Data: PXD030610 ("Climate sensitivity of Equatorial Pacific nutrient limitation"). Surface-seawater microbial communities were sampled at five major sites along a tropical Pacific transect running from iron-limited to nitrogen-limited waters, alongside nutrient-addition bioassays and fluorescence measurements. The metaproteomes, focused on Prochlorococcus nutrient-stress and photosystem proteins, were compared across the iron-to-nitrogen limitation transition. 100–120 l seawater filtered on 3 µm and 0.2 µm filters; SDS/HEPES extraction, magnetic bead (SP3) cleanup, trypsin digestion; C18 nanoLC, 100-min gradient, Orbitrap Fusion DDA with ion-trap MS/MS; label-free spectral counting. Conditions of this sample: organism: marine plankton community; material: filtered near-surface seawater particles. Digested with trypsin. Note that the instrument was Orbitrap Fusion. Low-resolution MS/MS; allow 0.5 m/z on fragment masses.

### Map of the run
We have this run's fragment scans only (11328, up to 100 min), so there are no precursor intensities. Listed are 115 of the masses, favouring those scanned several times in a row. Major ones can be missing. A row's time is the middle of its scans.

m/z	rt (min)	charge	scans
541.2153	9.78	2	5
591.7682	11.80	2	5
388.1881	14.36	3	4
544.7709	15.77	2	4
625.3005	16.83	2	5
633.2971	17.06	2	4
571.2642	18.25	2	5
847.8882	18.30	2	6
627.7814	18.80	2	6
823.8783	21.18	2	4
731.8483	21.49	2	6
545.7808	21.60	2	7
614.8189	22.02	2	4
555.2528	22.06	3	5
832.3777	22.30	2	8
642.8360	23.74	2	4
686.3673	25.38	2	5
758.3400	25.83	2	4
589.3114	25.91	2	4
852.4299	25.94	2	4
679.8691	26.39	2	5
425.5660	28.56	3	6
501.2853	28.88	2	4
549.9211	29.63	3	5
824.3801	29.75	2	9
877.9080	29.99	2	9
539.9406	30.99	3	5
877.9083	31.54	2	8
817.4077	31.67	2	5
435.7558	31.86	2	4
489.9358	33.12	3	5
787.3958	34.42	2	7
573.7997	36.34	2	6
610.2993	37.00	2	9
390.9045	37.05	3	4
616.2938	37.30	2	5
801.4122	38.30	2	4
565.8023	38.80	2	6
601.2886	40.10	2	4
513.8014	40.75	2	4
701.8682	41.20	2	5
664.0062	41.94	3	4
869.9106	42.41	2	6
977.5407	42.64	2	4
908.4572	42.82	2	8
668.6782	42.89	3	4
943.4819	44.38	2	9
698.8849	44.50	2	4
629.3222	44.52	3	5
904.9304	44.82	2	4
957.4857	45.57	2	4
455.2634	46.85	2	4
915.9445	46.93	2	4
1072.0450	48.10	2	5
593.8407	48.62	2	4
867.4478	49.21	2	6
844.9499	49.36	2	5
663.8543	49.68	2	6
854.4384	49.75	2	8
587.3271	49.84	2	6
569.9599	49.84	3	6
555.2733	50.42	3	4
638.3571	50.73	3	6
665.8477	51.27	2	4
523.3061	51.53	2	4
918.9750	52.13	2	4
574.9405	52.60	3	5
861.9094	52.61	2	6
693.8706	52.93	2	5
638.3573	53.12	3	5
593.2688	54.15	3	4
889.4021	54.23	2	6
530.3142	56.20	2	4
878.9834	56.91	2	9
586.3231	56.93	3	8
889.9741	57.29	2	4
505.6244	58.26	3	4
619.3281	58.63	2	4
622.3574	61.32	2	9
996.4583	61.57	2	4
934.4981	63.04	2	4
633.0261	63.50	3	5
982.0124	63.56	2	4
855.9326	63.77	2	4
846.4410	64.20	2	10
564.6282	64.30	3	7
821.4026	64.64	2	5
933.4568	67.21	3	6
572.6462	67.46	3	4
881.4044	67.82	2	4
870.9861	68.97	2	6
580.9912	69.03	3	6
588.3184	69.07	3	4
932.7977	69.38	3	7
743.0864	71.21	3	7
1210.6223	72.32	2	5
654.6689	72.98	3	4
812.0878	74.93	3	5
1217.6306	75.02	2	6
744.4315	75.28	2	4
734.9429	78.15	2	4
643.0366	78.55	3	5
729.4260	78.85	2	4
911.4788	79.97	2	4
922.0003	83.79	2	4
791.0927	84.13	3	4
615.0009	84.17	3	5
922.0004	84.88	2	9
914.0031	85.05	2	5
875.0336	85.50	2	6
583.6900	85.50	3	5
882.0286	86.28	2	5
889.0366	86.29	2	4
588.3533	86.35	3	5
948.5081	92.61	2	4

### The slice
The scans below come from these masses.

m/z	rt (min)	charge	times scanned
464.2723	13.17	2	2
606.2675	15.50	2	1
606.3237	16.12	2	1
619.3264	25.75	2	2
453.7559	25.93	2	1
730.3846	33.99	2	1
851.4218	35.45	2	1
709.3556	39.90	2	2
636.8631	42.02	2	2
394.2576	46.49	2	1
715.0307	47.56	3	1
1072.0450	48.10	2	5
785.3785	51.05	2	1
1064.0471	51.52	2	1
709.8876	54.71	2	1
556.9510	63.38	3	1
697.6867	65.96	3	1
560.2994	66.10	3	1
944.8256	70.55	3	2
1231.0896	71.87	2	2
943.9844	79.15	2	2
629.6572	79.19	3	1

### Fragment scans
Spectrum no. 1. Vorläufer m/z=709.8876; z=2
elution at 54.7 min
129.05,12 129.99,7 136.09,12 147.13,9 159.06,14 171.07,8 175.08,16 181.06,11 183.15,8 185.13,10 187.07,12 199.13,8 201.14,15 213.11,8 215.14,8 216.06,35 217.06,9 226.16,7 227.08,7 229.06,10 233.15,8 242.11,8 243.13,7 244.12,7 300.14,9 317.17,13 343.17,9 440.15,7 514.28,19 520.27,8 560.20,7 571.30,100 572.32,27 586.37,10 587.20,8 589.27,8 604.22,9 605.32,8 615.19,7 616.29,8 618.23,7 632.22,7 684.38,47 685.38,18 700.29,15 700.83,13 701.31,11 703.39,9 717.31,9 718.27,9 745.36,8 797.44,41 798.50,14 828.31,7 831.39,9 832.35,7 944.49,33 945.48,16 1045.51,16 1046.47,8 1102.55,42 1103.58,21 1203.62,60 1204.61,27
First choice: SQTGTFLIGPLER 0.99
Annotated peaks:
m/z 571.30: y5
m/z 1203.62: y11
m/z 684.38: y6
m/z 1102.55: y10
m/z 797.44: y7
m/z 216.06: b2
m/z 944.49: y8
m/z 1204.61: y11 M+1
m/z 572.32: y5 M+1
m/z 1103.58: y10 M+1
m/z 514.28: y4
m/z 685.38: y6 M+1
m/z 1045.51: y9
m/z 175.08: y1
m/z 945.48: y8 M+1
m/z 798.50: y7 M+1
m/z 700.83: precursor-H2O^2+
m/z 317.17: b3
m/z 718.27: b7-NH3
m/z 343.17: y6^2+
m/z 300.14: b3-NH3
m/z 604.22: b6-H2O
m/z 717.31: b7-H2O
m/z 831.39: b8-NH3
m/z 1046.47: y9 M+1
m/z 199.13: b2-NH3

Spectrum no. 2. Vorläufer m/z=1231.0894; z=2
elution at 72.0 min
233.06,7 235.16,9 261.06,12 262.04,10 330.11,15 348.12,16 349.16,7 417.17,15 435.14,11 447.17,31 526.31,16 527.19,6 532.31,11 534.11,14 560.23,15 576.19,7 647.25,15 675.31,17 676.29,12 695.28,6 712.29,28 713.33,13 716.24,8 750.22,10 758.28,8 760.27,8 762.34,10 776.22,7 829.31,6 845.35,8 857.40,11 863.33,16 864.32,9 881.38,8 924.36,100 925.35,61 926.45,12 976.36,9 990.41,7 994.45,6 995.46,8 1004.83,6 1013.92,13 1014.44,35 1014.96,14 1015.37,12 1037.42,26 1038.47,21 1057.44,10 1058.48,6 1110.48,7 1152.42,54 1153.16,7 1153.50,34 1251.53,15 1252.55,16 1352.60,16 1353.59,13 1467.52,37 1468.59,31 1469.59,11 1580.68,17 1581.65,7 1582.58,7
First choice: not identified

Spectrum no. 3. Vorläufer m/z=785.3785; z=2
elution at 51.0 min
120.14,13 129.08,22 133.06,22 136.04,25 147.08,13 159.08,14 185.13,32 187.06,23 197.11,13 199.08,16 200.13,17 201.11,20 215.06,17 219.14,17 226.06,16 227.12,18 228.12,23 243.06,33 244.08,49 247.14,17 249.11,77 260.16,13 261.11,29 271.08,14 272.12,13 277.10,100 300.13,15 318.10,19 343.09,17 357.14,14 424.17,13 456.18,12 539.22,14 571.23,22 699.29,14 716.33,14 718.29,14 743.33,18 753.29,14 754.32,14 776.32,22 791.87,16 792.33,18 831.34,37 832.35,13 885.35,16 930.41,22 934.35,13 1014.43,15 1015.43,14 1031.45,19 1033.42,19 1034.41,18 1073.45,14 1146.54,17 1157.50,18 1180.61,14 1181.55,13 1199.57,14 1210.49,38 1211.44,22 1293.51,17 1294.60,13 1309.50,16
First choice: FEFDTVDKLDVQN 0.99
Annotated peaks:
m/z 277.10: b2
m/z 249.11: a2
m/z 244.08: y2-NH3
m/z 1210.49: b10
m/z 831.34: y7
m/z 243.06: y2-H2O
m/z 261.11: y2
m/z 133.06: y1
m/z 930.41: y8
m/z 1211.44: b10 M+1
m/z 776.32: precursor-H2O^2+
m/z 571.23: y5-NH3
m/z 1031.45: y9
m/z 1293.51: y11
m/z 1146.54: y10
m/z 343.09: y3-NH3
m/z 1309.50: b11
m/z 1014.43: y9-NH3
m/z 539.22: b4
m/z 699.29: y6-NH3
m/z 716.33: y6
m/z 424.17: b3
m/z 832.35: y7 M+1
m/z 1294.60: y11 M+1

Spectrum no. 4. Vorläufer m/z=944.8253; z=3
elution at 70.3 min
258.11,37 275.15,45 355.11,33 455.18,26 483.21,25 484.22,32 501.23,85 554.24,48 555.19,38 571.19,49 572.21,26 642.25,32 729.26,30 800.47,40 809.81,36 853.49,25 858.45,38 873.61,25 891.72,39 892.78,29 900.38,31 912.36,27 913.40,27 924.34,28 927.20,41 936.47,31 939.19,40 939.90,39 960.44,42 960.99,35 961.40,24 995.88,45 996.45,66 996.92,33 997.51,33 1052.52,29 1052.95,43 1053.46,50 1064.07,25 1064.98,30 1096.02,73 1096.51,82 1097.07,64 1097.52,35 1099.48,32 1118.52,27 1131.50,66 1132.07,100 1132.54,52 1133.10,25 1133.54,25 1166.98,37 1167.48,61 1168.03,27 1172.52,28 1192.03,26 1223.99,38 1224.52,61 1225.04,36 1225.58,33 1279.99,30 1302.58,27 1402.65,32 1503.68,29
First choice: SGLQNAASIAGM[Oxidation]VLTTEC[Carbamidomethyl]IVADLPEKK 0.99
Annotated peaks:
m/z 1132.07: y21^2+
m/z 501.23: y4
m/z 1096.51: y20^2+
m/z 996.45: y18^2+
m/z 1167.48: y22^2+
m/z 1224.52: y23^2+
m/z 571.19: b6
m/z 275.15: y2
m/z 960.44: y17^2+
m/z 800.47: y7
m/z 858.45: y15^2+
m/z 258.11: b3
m/z 642.25: b7
m/z 1402.65: y12
m/z 1279.99: b25^2+
m/z 729.26: b8 or y6
m/z 1052.52: y19^2+ or b21^2+
m/z 1503.68: y13
m/z 1172.52: y10
m/z 913.40: b10
m/z 483.21: b5-NH3 or y4-H2O

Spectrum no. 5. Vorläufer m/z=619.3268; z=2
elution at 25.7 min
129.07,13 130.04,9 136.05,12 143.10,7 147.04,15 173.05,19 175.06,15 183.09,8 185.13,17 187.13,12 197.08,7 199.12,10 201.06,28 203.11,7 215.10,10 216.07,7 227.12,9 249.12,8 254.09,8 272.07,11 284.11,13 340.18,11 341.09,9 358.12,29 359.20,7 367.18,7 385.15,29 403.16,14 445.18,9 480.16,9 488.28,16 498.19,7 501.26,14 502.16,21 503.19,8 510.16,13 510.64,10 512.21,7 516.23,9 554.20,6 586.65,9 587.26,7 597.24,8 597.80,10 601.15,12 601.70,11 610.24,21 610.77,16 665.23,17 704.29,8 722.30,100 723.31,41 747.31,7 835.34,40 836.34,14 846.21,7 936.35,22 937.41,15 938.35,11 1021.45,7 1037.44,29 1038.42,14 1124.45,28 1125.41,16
First choice: VTTTIGYGSPNK 0.80; ISTTIGYGSPNK 0.10
Different peptides fit this precursor.
Annotated peaks, taking the likeliest candidate:
m/z 722.30: y7
m/z 723.31: y7 M+1
m/z 835.34: y8
m/z 1037.44: y10
m/z 358.12: y3
m/z 385.15: b4-H2O
m/z 201.06: b2
m/z 936.35: y9
m/z 610.24: precursor-H2O^2+
m/z 502.16: y5
m/z 173.05: a2
m/z 665.23: y6
m/z 488.28: a5
m/z 937.41: y9 M+1
m/z 147.04: y1
m/z 836.34: y8 M+1
m/z 403.16: b4
m/z 1038.42: y10 M+1
m/z 284.11: b3-H2O
m/z 129.07: y1-H2O
m/z 136.05: imm Y
m/z 340.18: y3-H2O
m/z 445.18: y4
m/z 516.23: b5
m/z 704.29: y7-H2O
m/z 183.09: b2-H2O
m/z 503.19: y5 M+1
m/z 359.20: y3 M+1
m/z 498.19: b5-H2O

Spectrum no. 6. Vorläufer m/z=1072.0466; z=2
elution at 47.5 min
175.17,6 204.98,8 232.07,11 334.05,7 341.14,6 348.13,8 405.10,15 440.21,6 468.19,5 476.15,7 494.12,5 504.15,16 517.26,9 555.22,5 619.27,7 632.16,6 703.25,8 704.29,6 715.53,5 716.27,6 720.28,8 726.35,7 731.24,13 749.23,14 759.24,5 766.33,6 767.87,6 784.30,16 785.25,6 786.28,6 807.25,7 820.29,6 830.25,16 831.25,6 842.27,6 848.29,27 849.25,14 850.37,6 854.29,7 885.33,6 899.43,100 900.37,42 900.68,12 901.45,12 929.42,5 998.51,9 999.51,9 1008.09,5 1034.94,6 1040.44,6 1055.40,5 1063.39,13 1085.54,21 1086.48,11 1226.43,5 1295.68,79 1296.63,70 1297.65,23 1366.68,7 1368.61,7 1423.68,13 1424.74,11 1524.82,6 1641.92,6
First choice: GM[Oxidation]EAVDTGAPISVPVGEATLGR 0.99
Annotated peaks:
m/z 899.43: y9
m/z 1295.68: y13
m/z 1296.63: y13 M+1
m/z 900.37: y9 M+1
m/z 848.29: b9
m/z 1085.54: y11
m/z 830.25: b9-H2O
m/z 784.30: y8-H2O
m/z 504.15: b5
m/z 405.10: b4
m/z 749.23: a8
m/z 849.25: b9 M+1
m/z 1423.68: y15
m/z 1086.48: y11 M+1
m/z 1424.74: y15 M+1
m/z 232.07: y2
m/z 998.51: y10
m/z 517.26: y5
m/z 204.98: b2
m/z 720.28: b7
m/z 619.27: b6
m/z 1366.68: y14
m/z 476.15: a5
m/z 334.05: b3
m/z 1524.82: y16
m/z 175.17: y1
m/z 785.25: y8-H2O M+1
m/z 820.29: a9
m/z 1040.44: b11-H2O
m/z 1226.43: b13-H2O
m/z 759.24: b8-H2O

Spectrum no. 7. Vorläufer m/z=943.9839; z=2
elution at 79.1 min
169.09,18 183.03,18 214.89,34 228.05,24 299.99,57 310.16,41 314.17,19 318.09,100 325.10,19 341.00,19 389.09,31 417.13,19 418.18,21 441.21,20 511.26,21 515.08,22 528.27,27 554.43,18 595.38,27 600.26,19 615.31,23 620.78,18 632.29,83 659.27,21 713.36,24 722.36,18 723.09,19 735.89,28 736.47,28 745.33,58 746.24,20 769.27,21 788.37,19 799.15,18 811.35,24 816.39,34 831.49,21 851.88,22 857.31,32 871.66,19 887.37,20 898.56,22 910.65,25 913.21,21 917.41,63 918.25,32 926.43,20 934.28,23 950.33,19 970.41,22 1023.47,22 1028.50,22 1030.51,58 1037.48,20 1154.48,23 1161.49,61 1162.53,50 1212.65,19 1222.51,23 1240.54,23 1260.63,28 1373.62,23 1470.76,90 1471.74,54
First choice: DSDVPIVMLTALGDVADR 0.99
Annotated peaks:
m/z 318.09: b3
m/z 1470.76: y14
m/z 632.29: y6
m/z 917.41: y9
m/z 1161.49: y11
m/z 745.33: y7
m/z 1030.51: y10
m/z 299.99: b3-H2O
m/z 1471.74: y14 M+1
m/z 1162.53: y11 M+1
m/z 816.39: y8
m/z 918.25: y9 M+1
m/z 857.31: b8
m/z 389.09: a4
m/z 1260.63: y12
m/z 735.89: y14^2+
m/z 615.31: y6-NH3
m/z 1373.62: y13
m/z 970.41: b9
m/z 746.24: y7 M+1
m/z 417.13: b4

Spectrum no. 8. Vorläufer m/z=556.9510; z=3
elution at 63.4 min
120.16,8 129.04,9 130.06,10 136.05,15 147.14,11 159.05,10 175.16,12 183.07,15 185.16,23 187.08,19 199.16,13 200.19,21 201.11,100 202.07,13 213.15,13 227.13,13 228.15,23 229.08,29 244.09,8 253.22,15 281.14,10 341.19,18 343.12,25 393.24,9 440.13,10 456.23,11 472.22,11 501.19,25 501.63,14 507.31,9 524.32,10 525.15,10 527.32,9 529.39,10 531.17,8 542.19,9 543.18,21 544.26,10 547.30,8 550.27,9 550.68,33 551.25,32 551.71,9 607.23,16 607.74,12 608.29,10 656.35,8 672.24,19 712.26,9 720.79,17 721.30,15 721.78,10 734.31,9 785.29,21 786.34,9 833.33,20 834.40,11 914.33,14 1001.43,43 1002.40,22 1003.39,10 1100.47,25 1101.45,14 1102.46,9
First choice: DLNLIVSELEAC[Carbamidomethyl]HR 0.99
Annotated peaks:
m/z 201.11: a2
m/z 1001.43: y8
m/z 550.68: y9^2+
m/z 229.08: b2
m/z 343.12: b3
m/z 501.19: y8^2+
m/z 1100.47: y9
m/z 1002.40: y8 M+1
m/z 543.18: y4
m/z 785.29: y6
m/z 672.24: y5
m/z 720.79: y12^2+
m/z 607.23: y10^2+
m/z 1101.45: y9 M+1
m/z 914.33: y7
m/z 175.16: y1
m/z 456.23: b4
m/z 472.22: y3
m/z 544.26: y4 M+1
m/z 786.34: y6 M+1
m/z 393.24: y6^2+

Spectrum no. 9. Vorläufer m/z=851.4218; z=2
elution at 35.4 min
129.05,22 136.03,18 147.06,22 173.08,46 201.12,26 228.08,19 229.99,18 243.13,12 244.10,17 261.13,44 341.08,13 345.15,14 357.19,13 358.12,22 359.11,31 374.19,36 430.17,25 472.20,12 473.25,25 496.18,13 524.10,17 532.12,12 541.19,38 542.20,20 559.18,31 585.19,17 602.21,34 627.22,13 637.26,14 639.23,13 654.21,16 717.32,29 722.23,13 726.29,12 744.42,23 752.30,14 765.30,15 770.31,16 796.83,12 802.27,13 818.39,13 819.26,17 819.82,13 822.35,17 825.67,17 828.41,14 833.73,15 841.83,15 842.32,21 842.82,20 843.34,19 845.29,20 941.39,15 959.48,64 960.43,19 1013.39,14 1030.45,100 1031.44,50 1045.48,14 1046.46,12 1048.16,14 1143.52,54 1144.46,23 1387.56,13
First choice: unidentified

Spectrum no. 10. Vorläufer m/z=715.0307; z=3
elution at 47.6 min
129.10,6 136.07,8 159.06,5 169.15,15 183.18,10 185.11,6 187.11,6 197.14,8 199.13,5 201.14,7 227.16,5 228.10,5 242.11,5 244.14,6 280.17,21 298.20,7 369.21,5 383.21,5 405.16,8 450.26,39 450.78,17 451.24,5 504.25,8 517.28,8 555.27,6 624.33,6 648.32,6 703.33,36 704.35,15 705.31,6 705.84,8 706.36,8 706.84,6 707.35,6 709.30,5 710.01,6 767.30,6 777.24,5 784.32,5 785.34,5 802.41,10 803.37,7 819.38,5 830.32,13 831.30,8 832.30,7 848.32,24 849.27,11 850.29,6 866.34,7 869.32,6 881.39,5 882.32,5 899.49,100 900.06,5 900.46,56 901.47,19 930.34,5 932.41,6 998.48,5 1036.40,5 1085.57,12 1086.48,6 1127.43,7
The same neutral mass as scan 6, in a different charge state and at about the same time. Recurring here: that scan's b4, b5, b9, y5, y9, y10 and y11.
First choice: GM[Oxidation]EAVDTGAPISVPVGEATLGR 0.90
Annotated peaks:
m/z 899.49: y9
m/z 450.26: y9^2+
m/z 703.33: y7
m/z 848.32: b9
m/z 704.35: y7 M+1
m/z 830.32: b9-H2O
m/z 1085.57: y11
m/z 849.27: b9 M+1
m/z 802.41: y8
m/z 831.30: b9-H2O M+1
m/z 504.25: b5
m/z 405.16: b4
m/z 517.28: y5
m/z 1127.43: b12-H2O
m/z 1086.48: y11 M+1
m/z 648.32: y13^2+
m/z 187.11: b2-H2O
m/z 998.48: y10
m/z 777.24: b8
m/z 900.06: b19^2+

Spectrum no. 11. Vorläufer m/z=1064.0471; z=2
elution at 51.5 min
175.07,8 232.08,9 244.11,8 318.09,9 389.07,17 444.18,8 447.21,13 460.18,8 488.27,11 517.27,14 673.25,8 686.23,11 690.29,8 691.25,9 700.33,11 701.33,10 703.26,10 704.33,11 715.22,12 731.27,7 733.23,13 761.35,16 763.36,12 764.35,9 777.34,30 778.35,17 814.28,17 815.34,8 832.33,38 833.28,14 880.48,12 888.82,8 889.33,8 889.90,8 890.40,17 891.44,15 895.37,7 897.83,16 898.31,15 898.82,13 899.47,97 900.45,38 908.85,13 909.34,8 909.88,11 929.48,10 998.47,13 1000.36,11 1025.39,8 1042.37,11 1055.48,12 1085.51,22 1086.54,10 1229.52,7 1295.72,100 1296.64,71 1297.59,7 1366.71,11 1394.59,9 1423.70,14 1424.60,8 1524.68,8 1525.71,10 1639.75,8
Relative to scan 10, the neutral mass is about 15.99 Da lighter. Recurring here: that scan's y5, y7, y9, y10 and y11. Shifted by that mass: that scan's b4 to 389.07, b5 to 488.27, b8 to 761.35, b9 to 832.33.
First choice: GMEAVDTGAPISVPVGEATLGR 0.99
Annotated peaks:
m/z 1295.72: y13
m/z 899.47: y9
m/z 1296.64: y13 M+1
m/z 832.33: b9
m/z 900.45: y9 M+1
m/z 1085.51: y11
m/z 814.28: b9-H2O
m/z 389.07: b4
m/z 761.35: b8
m/z 833.28: b9 M+1
m/z 1423.70: y15
m/z 517.27: y5
m/z 998.47: y10
m/z 733.23: a8
m/z 763.36: y16^2+
m/z 1366.71: y14
m/z 704.33: b7
m/z 686.23: b7-H2O
m/z 488.27: b5
m/z 1042.37: b11
m/z 1086.54: y11 M+1
m/z 703.26: y7
m/z 1525.71: y16 M+1
m/z 929.48: b10
m/z 232.08: y2
m/z 318.09: b3
m/z 1524.68: y16
m/z 175.07: y1
m/z 460.18: a5
m/z 815.34: b9-H2O M+1
m/z 1639.75: y17
m/z 1025.39: b11-NH3

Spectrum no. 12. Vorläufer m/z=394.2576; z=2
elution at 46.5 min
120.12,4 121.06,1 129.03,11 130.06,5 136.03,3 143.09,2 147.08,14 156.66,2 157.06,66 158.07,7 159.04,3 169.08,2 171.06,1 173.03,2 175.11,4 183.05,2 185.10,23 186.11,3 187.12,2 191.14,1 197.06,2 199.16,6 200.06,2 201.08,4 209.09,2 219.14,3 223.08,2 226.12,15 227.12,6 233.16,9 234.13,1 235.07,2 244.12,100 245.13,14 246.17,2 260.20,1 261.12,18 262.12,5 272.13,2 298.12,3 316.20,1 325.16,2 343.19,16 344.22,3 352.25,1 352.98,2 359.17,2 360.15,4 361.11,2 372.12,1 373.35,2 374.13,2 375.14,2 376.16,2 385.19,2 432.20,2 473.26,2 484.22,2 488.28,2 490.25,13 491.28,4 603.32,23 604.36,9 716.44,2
First choice: AILFVPK 0.75; ALLFVPK 0.20
Leucine and isoleucine cannot be told apart here.
Annotated peaks, taking the likeliest candidate:
m/z 244.12: y2
m/z 157.06: a2
m/z 603.32: y5
m/z 185.10: b2
m/z 343.19: y3
m/z 226.12: y2-H2O
m/z 147.08: y1
m/z 490.25: y4
m/z 129.03: y1-H2O
m/z 604.36: y5 M+1
m/z 491.28: y4 M+1
m/z 120.12: imm F
m/z 298.12: b3
m/z 385.19: precursor-H2O^2+

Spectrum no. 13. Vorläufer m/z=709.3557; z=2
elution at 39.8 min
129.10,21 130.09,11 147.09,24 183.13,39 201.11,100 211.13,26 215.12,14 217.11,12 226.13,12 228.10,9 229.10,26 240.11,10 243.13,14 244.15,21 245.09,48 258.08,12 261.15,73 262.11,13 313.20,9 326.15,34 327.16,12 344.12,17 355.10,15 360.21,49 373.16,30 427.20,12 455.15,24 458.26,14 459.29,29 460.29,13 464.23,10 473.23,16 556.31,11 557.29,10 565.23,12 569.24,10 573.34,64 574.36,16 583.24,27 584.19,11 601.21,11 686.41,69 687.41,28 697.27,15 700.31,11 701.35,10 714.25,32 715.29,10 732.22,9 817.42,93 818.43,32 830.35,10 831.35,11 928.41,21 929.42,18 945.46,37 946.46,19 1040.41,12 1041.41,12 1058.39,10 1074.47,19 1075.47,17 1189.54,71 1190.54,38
First choice: EVDEQMLNVVNK 0.99
Annotated peaks:
m/z 201.11: a2
m/z 817.42: y7
m/z 261.15: y2
m/z 1189.54: y10
m/z 686.41: y6
m/z 573.34: y5
m/z 360.21: y3
m/z 1190.54: y10 M+1
m/z 945.46: y8
m/z 326.15: b3-H2O
m/z 714.25: b6-H2O
m/z 818.43: y7 M+1
m/z 459.29: y4
m/z 687.41: y6 M+1
m/z 583.24: b5-H2O
m/z 211.13: b2-H2O
m/z 229.10: b2
m/z 147.09: y1
m/z 455.15: b4-H2O
m/z 244.15: y2-NH3
m/z 129.10: y1-H2O
m/z 1074.47: y9
m/z 946.46: y8 M+1
m/z 344.12: b3
m/z 1075.47: y9 M+1
m/z 473.23: b4 or y8^2+
m/z 574.36: y5 M+1
m/z 243.13: y2-H2O
m/z 1040.41: b9-H2O
m/z 700.31: precursor-H2O^2+
m/z 556.31: y5-NH3
m/z 601.21: b5
m/z 1058.39: b9
m/z 732.22: b6

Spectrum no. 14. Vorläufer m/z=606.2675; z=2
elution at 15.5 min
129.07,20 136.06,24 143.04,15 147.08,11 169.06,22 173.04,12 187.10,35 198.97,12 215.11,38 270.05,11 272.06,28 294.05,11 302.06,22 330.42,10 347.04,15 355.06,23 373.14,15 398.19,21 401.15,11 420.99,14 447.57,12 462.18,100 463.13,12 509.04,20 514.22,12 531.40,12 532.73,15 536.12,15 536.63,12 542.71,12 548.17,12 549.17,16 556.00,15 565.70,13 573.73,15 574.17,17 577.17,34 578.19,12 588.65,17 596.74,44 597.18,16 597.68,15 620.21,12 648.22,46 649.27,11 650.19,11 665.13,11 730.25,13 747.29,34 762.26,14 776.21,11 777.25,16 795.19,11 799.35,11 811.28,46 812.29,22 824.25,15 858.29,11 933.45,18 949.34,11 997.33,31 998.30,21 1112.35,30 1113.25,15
First choice: VDGEYADPAM[Oxidation]K 0.99
Annotated peaks:
m/z 462.18: y4
m/z 811.28: y7
m/z 648.22: y6
m/z 215.11: b2
m/z 187.10: a2
m/z 577.17: y5
m/z 997.33: y9
m/z 1112.35: y10
m/z 272.06: b3
m/z 136.06: imm Y
m/z 812.29: y7 M+1
m/z 998.30: y9 M+1
m/z 129.07: y1-H2O
m/z 597.18: precursor-H2O^2+
m/z 536.12: a5
m/z 347.04: y3-H2O
m/z 1113.25: y10 M+1
m/z 373.14: a4
m/z 463.13: y4 M+1
m/z 578.19: y5 M+1
m/z 401.15: b4
m/z 147.08: y1
m/z 649.27: y6 M+1
m/z 294.05: y2

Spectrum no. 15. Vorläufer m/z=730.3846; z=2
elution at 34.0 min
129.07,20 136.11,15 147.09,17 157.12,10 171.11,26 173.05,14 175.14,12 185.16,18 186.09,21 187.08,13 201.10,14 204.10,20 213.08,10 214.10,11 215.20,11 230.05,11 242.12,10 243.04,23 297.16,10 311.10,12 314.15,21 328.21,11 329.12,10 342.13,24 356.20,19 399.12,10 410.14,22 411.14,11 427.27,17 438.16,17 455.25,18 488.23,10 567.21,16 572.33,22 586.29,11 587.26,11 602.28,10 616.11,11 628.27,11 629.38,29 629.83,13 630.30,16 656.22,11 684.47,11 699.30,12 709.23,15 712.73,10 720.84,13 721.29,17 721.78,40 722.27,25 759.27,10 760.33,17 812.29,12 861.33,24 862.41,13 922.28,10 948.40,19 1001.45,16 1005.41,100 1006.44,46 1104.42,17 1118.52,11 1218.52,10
First choice: IGANVGSTMGPTGLGK 0.99
Annotated peaks:
m/z 1005.41: y11
m/z 1006.44: y11 M+1
m/z 721.78: precursor-H2O^2+
m/z 629.38: y7
m/z 171.11: b2
m/z 861.33: y9
m/z 572.33: y6
m/z 186.09: y2-H2O
m/z 204.10: y2
m/z 129.07: y1-H2O
m/z 948.40: y10
m/z 356.20: b4
m/z 455.25: b5
m/z 1104.42: y12
m/z 438.16: b5-NH3
m/z 427.27: a5
m/z 147.09: y1
m/z 760.33: y8
m/z 862.41: y9 M+1
m/z 328.21: a4
m/z 214.10: a3
m/z 242.12: b3
m/z 1218.52: y13

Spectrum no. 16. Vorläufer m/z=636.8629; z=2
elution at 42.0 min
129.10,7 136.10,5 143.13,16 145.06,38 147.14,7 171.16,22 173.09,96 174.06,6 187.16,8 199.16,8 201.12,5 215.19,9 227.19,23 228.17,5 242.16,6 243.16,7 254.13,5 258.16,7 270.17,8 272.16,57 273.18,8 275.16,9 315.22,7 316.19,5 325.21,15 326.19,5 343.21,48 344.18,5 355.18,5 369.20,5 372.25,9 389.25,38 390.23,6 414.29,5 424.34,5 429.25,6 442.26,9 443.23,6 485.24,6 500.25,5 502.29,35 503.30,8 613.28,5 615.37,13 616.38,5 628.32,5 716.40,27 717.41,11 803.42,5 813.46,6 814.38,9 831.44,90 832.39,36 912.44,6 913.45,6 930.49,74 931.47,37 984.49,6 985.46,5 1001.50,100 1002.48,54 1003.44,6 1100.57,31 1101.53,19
First choice: TAVAVDTILNQK 0.99
Annotated peaks:
m/z 1001.50: y9
m/z 173.09: b2
m/z 831.44: y7
m/z 930.49: y8
m/z 272.16: b3
m/z 1002.48: y9 M+1
m/z 343.21: b4
m/z 389.25: y3
m/z 145.06: a2
m/z 931.47: y8 M+1
m/z 832.39: y7 M+1
m/z 502.29: y4
m/z 1100.57: y10
m/z 716.40: y6
m/z 1101.53: y10 M+1
m/z 325.21: b4-H2O
m/z 615.37: y5
m/z 717.41: y6 M+1
m/z 814.38: y7-NH3
m/z 372.25: y3-NH3
m/z 442.26: b5
m/z 275.16: y2
m/z 503.30: y4 M+1
m/z 147.14: y1
m/z 315.22: a4
m/z 258.16: y2-NH3
m/z 129.10: y1-H2O
m/z 912.44: y8-H2O
m/z 485.24: y4-NH3
m/z 984.49: y9-NH3
m/z 813.46: y7-H2O
m/z 390.23: y3 M+1
m/z 254.13: b3-H2O
m/z 414.29: a5
m/z 616.38: y5 M+1
m/z 424.34: b5-H2O

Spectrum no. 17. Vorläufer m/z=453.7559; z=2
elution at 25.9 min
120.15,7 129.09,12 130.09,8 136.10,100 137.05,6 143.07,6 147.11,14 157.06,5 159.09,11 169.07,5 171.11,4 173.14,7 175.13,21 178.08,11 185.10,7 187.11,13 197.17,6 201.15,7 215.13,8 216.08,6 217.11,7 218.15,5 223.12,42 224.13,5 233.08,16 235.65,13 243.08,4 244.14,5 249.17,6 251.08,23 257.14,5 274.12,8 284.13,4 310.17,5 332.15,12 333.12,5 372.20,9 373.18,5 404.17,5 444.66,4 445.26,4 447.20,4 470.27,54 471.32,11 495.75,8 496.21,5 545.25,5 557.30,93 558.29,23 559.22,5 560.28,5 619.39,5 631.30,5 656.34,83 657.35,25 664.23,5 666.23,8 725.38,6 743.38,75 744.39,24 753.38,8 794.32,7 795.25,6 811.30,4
First choice: YSVSPVVR 0.99
Annotated peaks:
m/z 557.30: y5
m/z 656.34: y6
m/z 743.38: y7
m/z 470.27: y4
m/z 223.12: a2
m/z 657.35: y6 M+1
m/z 744.39: y7 M+1
m/z 558.29: y5 M+1
m/z 251.08: b2
m/z 175.13: y1
m/z 233.08: b2-H2O
m/z 235.65: y4^2+
m/z 332.15: b3-H2O
m/z 471.32: y4 M+1
m/z 372.20: y7^2+
m/z 274.12: y2
m/z 725.38: y7-H2O
m/z 157.06: y1-H2O
m/z 373.18: y3
m/z 257.14: y2-NH3

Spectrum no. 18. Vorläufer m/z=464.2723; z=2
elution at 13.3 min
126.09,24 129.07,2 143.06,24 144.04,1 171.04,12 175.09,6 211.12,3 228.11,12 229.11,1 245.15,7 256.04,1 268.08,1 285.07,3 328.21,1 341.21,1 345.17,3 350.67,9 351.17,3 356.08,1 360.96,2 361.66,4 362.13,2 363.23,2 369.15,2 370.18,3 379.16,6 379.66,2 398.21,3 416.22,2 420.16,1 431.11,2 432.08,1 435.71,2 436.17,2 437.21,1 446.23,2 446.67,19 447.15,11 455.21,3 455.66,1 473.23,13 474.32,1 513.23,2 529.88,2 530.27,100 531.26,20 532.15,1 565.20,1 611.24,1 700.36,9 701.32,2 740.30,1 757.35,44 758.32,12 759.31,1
First choice: GLGGLGGLAGR 0.98
Annotated peaks:
m/z 530.27: y6
m/z 757.35: y9
m/z 143.06: a2
m/z 531.26: y6 M+1
m/z 473.23: y5
m/z 171.04: b2
m/z 228.11: b3
m/z 758.32: y9 M+1
m/z 700.36: y8
m/z 350.67: y8^2+
m/z 175.09: y1
m/z 379.16: y9^2+
m/z 370.18: a5
m/z 701.32: y8 M+1
m/z 513.23: y6-NH3
m/z 435.71: y10^2+
m/z 474.32: y5 M+1

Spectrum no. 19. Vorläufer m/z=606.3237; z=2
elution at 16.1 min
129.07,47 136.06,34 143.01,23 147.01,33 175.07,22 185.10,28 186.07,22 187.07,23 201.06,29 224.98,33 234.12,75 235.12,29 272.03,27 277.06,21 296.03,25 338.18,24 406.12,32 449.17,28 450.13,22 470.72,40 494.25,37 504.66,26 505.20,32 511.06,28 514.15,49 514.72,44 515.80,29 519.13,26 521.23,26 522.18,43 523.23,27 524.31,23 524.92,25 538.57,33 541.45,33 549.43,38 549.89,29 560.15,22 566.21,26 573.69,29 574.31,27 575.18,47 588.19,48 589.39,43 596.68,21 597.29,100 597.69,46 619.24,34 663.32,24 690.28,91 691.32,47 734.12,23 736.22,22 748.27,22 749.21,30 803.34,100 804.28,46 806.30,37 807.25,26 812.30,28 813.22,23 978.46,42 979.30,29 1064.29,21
First choice: LASHLANVGDSK 0.99
Annotated peaks:
m/z 597.29: precursor-H2O^2+
m/z 803.34: y8
m/z 690.28: y7
m/z 234.12: y2
m/z 514.15: y10^2+
m/z 691.32: y7 M+1
m/z 129.07: y1-H2O
m/z 804.28: y8 M+1
m/z 522.18: b5
m/z 978.46: b10
m/z 470.72: y9^2+
m/z 494.25: a5
m/z 806.30: b8
m/z 619.24: y6
m/z 147.01: y1
m/z 505.20: y5
m/z 406.12: y4
m/z 549.89: y11^2+
m/z 979.30: b10 M+1
m/z 185.10: b2
m/z 272.03: b3

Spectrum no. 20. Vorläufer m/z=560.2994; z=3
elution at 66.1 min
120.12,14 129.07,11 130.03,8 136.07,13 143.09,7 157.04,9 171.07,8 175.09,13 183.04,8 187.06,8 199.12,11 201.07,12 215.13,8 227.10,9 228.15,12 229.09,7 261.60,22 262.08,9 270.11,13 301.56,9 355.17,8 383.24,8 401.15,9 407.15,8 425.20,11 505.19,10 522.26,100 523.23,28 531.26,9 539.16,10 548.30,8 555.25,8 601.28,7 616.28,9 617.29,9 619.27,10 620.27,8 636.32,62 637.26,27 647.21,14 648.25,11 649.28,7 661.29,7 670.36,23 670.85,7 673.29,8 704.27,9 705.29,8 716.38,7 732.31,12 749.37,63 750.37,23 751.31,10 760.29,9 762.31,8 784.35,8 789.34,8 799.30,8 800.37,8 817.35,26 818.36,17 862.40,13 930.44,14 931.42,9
First choice: VGLIGDDFILNPSYR 0.99
Annotated peaks:
m/z 522.26: y4
m/z 749.37: y6
m/z 636.32: y5
m/z 523.23: y4 M+1
m/z 637.26: y5 M+1
m/z 817.35: b8
m/z 670.36: b7
m/z 750.37: y6 M+1
m/z 261.60: y4^2+
m/z 818.36: b8 M+1
m/z 120.12: imm F
m/z 930.44: b9
m/z 270.11: b3
m/z 862.40: y7
m/z 136.07: imm Y
m/z 175.09: y1
m/z 732.31: y6-NH3
m/z 425.20: y3
m/z 129.07: a2
m/z 505.19: y4-NH3 or y8^2+
m/z 157.04: b2
m/z 931.42: b9 M+1
m/z 555.25: b6
m/z 383.24: b4
m/z 407.15: y3-H2O

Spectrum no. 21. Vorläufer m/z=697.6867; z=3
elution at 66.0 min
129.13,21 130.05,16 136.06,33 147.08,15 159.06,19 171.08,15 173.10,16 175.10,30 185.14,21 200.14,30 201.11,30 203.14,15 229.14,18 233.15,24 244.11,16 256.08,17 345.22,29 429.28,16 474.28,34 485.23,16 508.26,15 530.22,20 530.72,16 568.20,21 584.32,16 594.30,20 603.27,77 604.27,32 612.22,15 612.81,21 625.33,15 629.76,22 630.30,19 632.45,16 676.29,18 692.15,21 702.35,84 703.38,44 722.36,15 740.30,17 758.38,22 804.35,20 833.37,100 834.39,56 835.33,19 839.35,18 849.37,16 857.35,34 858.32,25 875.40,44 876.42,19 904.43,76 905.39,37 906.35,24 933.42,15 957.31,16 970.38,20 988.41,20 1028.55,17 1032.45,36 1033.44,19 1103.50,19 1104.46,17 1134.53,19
First choice: AGDGTTTATVLAQAMVEEGLR 0.99
Annotated peaks:
m/z 833.37: y7
m/z 702.35: y6
m/z 603.27: y5
m/z 904.43: y8
m/z 834.39: y7 M+1
m/z 875.40: b10
m/z 703.38: y6 M+1
m/z 905.39: y8 M+1
m/z 1032.45: y9
m/z 857.35: b10-H2O
m/z 474.28: y4
m/z 175.10: y1
m/z 345.22: y3
m/z 758.38: b9-H2O
m/z 629.76: b14^2+
m/z 129.13: b2
m/z 988.41: b11
m/z 530.22: b12^2+
m/z 594.30: b13^2+
m/z 876.42: b10 M+1
m/z 1103.50: y10
m/z 1033.44: y9 M+1
m/z 1104.46: y10 M+1
m/z 173.10: y3^2+
m/z 244.11: b3
m/z 429.28: b10-H2O^2+

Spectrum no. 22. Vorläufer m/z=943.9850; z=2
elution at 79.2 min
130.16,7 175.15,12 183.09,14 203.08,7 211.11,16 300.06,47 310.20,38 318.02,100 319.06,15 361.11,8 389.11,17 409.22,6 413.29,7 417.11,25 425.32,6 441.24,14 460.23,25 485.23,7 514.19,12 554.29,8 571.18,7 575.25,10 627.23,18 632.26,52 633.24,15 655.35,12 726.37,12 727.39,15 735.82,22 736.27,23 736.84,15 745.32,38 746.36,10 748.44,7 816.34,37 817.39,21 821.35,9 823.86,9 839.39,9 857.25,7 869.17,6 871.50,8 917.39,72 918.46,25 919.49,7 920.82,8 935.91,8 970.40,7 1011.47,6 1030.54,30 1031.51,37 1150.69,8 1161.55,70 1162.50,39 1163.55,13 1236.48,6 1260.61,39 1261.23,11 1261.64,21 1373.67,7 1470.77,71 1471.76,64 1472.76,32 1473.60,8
The same precursor as scan 7 and at about the same time. Recurring here: scan 7's y8, y9, y10, y11, y12, y13, y14 and y14^2+.
First choice: DSDVPIVMLTALGDVADR 0.99
Annotated peaks:
m/z 318.02: b3
m/z 917.39: y9
m/z 1470.77: y14
m/z 1161.55: y11
m/z 1471.76: y14 M+1
m/z 632.26: y6
m/z 300.06: b3-H2O
m/z 1162.50: y11 M+1
m/z 1260.61: y12
m/z 745.32: y7
m/z 816.34: y8
m/z 1030.54: y10
m/z 417.11: b4
m/z 918.46: y9 M+1
m/z 460.23: y4
m/z 735.82: y14^2+
m/z 817.39: y8 M+1
m/z 627.23: b6
m/z 389.11: a4
m/z 633.24: y6 M+1
m/z 175.15: y1
m/z 726.37: b7
m/z 514.19: b5
m/z 575.25: y5
m/z 746.36: y7 M+1
m/z 839.39: b8-H2O
m/z 361.11: y3
m/z 857.25: b8
m/z 1373.67: y13
m/z 970.40: b9
m/z 203.08: b2

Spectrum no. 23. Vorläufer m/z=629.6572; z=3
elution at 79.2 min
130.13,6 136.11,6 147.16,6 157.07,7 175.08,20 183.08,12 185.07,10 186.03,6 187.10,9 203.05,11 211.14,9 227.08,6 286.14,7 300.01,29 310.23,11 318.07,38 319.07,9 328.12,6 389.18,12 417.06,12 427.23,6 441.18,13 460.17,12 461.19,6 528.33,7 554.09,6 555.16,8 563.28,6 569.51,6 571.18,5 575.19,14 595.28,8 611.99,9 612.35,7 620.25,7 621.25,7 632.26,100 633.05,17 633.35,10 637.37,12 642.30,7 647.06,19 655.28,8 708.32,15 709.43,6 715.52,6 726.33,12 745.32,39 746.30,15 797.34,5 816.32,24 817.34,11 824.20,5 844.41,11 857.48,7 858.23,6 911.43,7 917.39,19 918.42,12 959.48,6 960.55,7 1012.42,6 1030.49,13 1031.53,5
Same neutral mass as scan 7, in a different charge state and at about the same time. Shared peaks include scan 7's b3, b4, y6, y7, y8, y9 and y10.
First choice: DSDVPIVMLTALGDVADR 0.99
Annotated peaks:
m/z 632.26: y6
m/z 745.32: y7
m/z 318.07: b3
m/z 300.01: b3-H2O
m/z 816.32: y8
m/z 175.08: y1
m/z 917.39: y9
m/z 746.30: y7 M+1
m/z 708.32: b7-H2O
m/z 575.19: y5
m/z 1030.49: y10
m/z 726.33: b7
m/z 918.42: y9 M+1
m/z 417.06: b4
m/z 460.17: y4
m/z 817.34: y8 M+1
m/z 203.05: b2
m/z 185.07: b2-H2O
m/z 157.07: y1-H2O
m/z 709.43: b7-H2O M+1
m/z 1031.53: y10 M+1

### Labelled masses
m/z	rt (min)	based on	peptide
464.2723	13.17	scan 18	GLGGLGGLAGR
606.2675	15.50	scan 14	VDGEYADPAM[Oxidation]K
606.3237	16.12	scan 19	LASHLANVGDSK
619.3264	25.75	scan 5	VTTTIGYGSPNK (uncertain)
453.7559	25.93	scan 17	YSVSPVVR
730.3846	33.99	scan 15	IGANVGSTMGPTGLGK
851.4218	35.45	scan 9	unknown
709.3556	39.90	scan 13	EVDEQMLNVVNK
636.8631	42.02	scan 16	TAVAVDTILNQK
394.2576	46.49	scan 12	AILFVPK (I or L uncertain)
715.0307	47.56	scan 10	GM[Oxidation]EAVDTGAPISVPVGEATLGR
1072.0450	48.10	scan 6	GM[Oxidation]EAVDTGAPISVPVGEATLGR
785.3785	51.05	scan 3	FEFDTVDKLDVQN
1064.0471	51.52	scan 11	GMEAVDTGAPISVPVGEATLGR
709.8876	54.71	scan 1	SQTGTFLIGPLER
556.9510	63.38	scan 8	DLNLIVSELEAC[Carbamidomethyl]HR
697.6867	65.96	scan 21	AGDGTTTATVLAQAMVEEGLR
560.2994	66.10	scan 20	VGLIGDDFILNPSYR
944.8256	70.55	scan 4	SGLQNAASIAGM[Oxidation]VLTTEC[Carbamidomethyl]IVADLPEKK
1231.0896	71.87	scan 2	unknown
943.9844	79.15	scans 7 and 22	DSDVPIVMLTALGDVADR
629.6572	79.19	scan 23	DSDVPIVMLTALGDVADR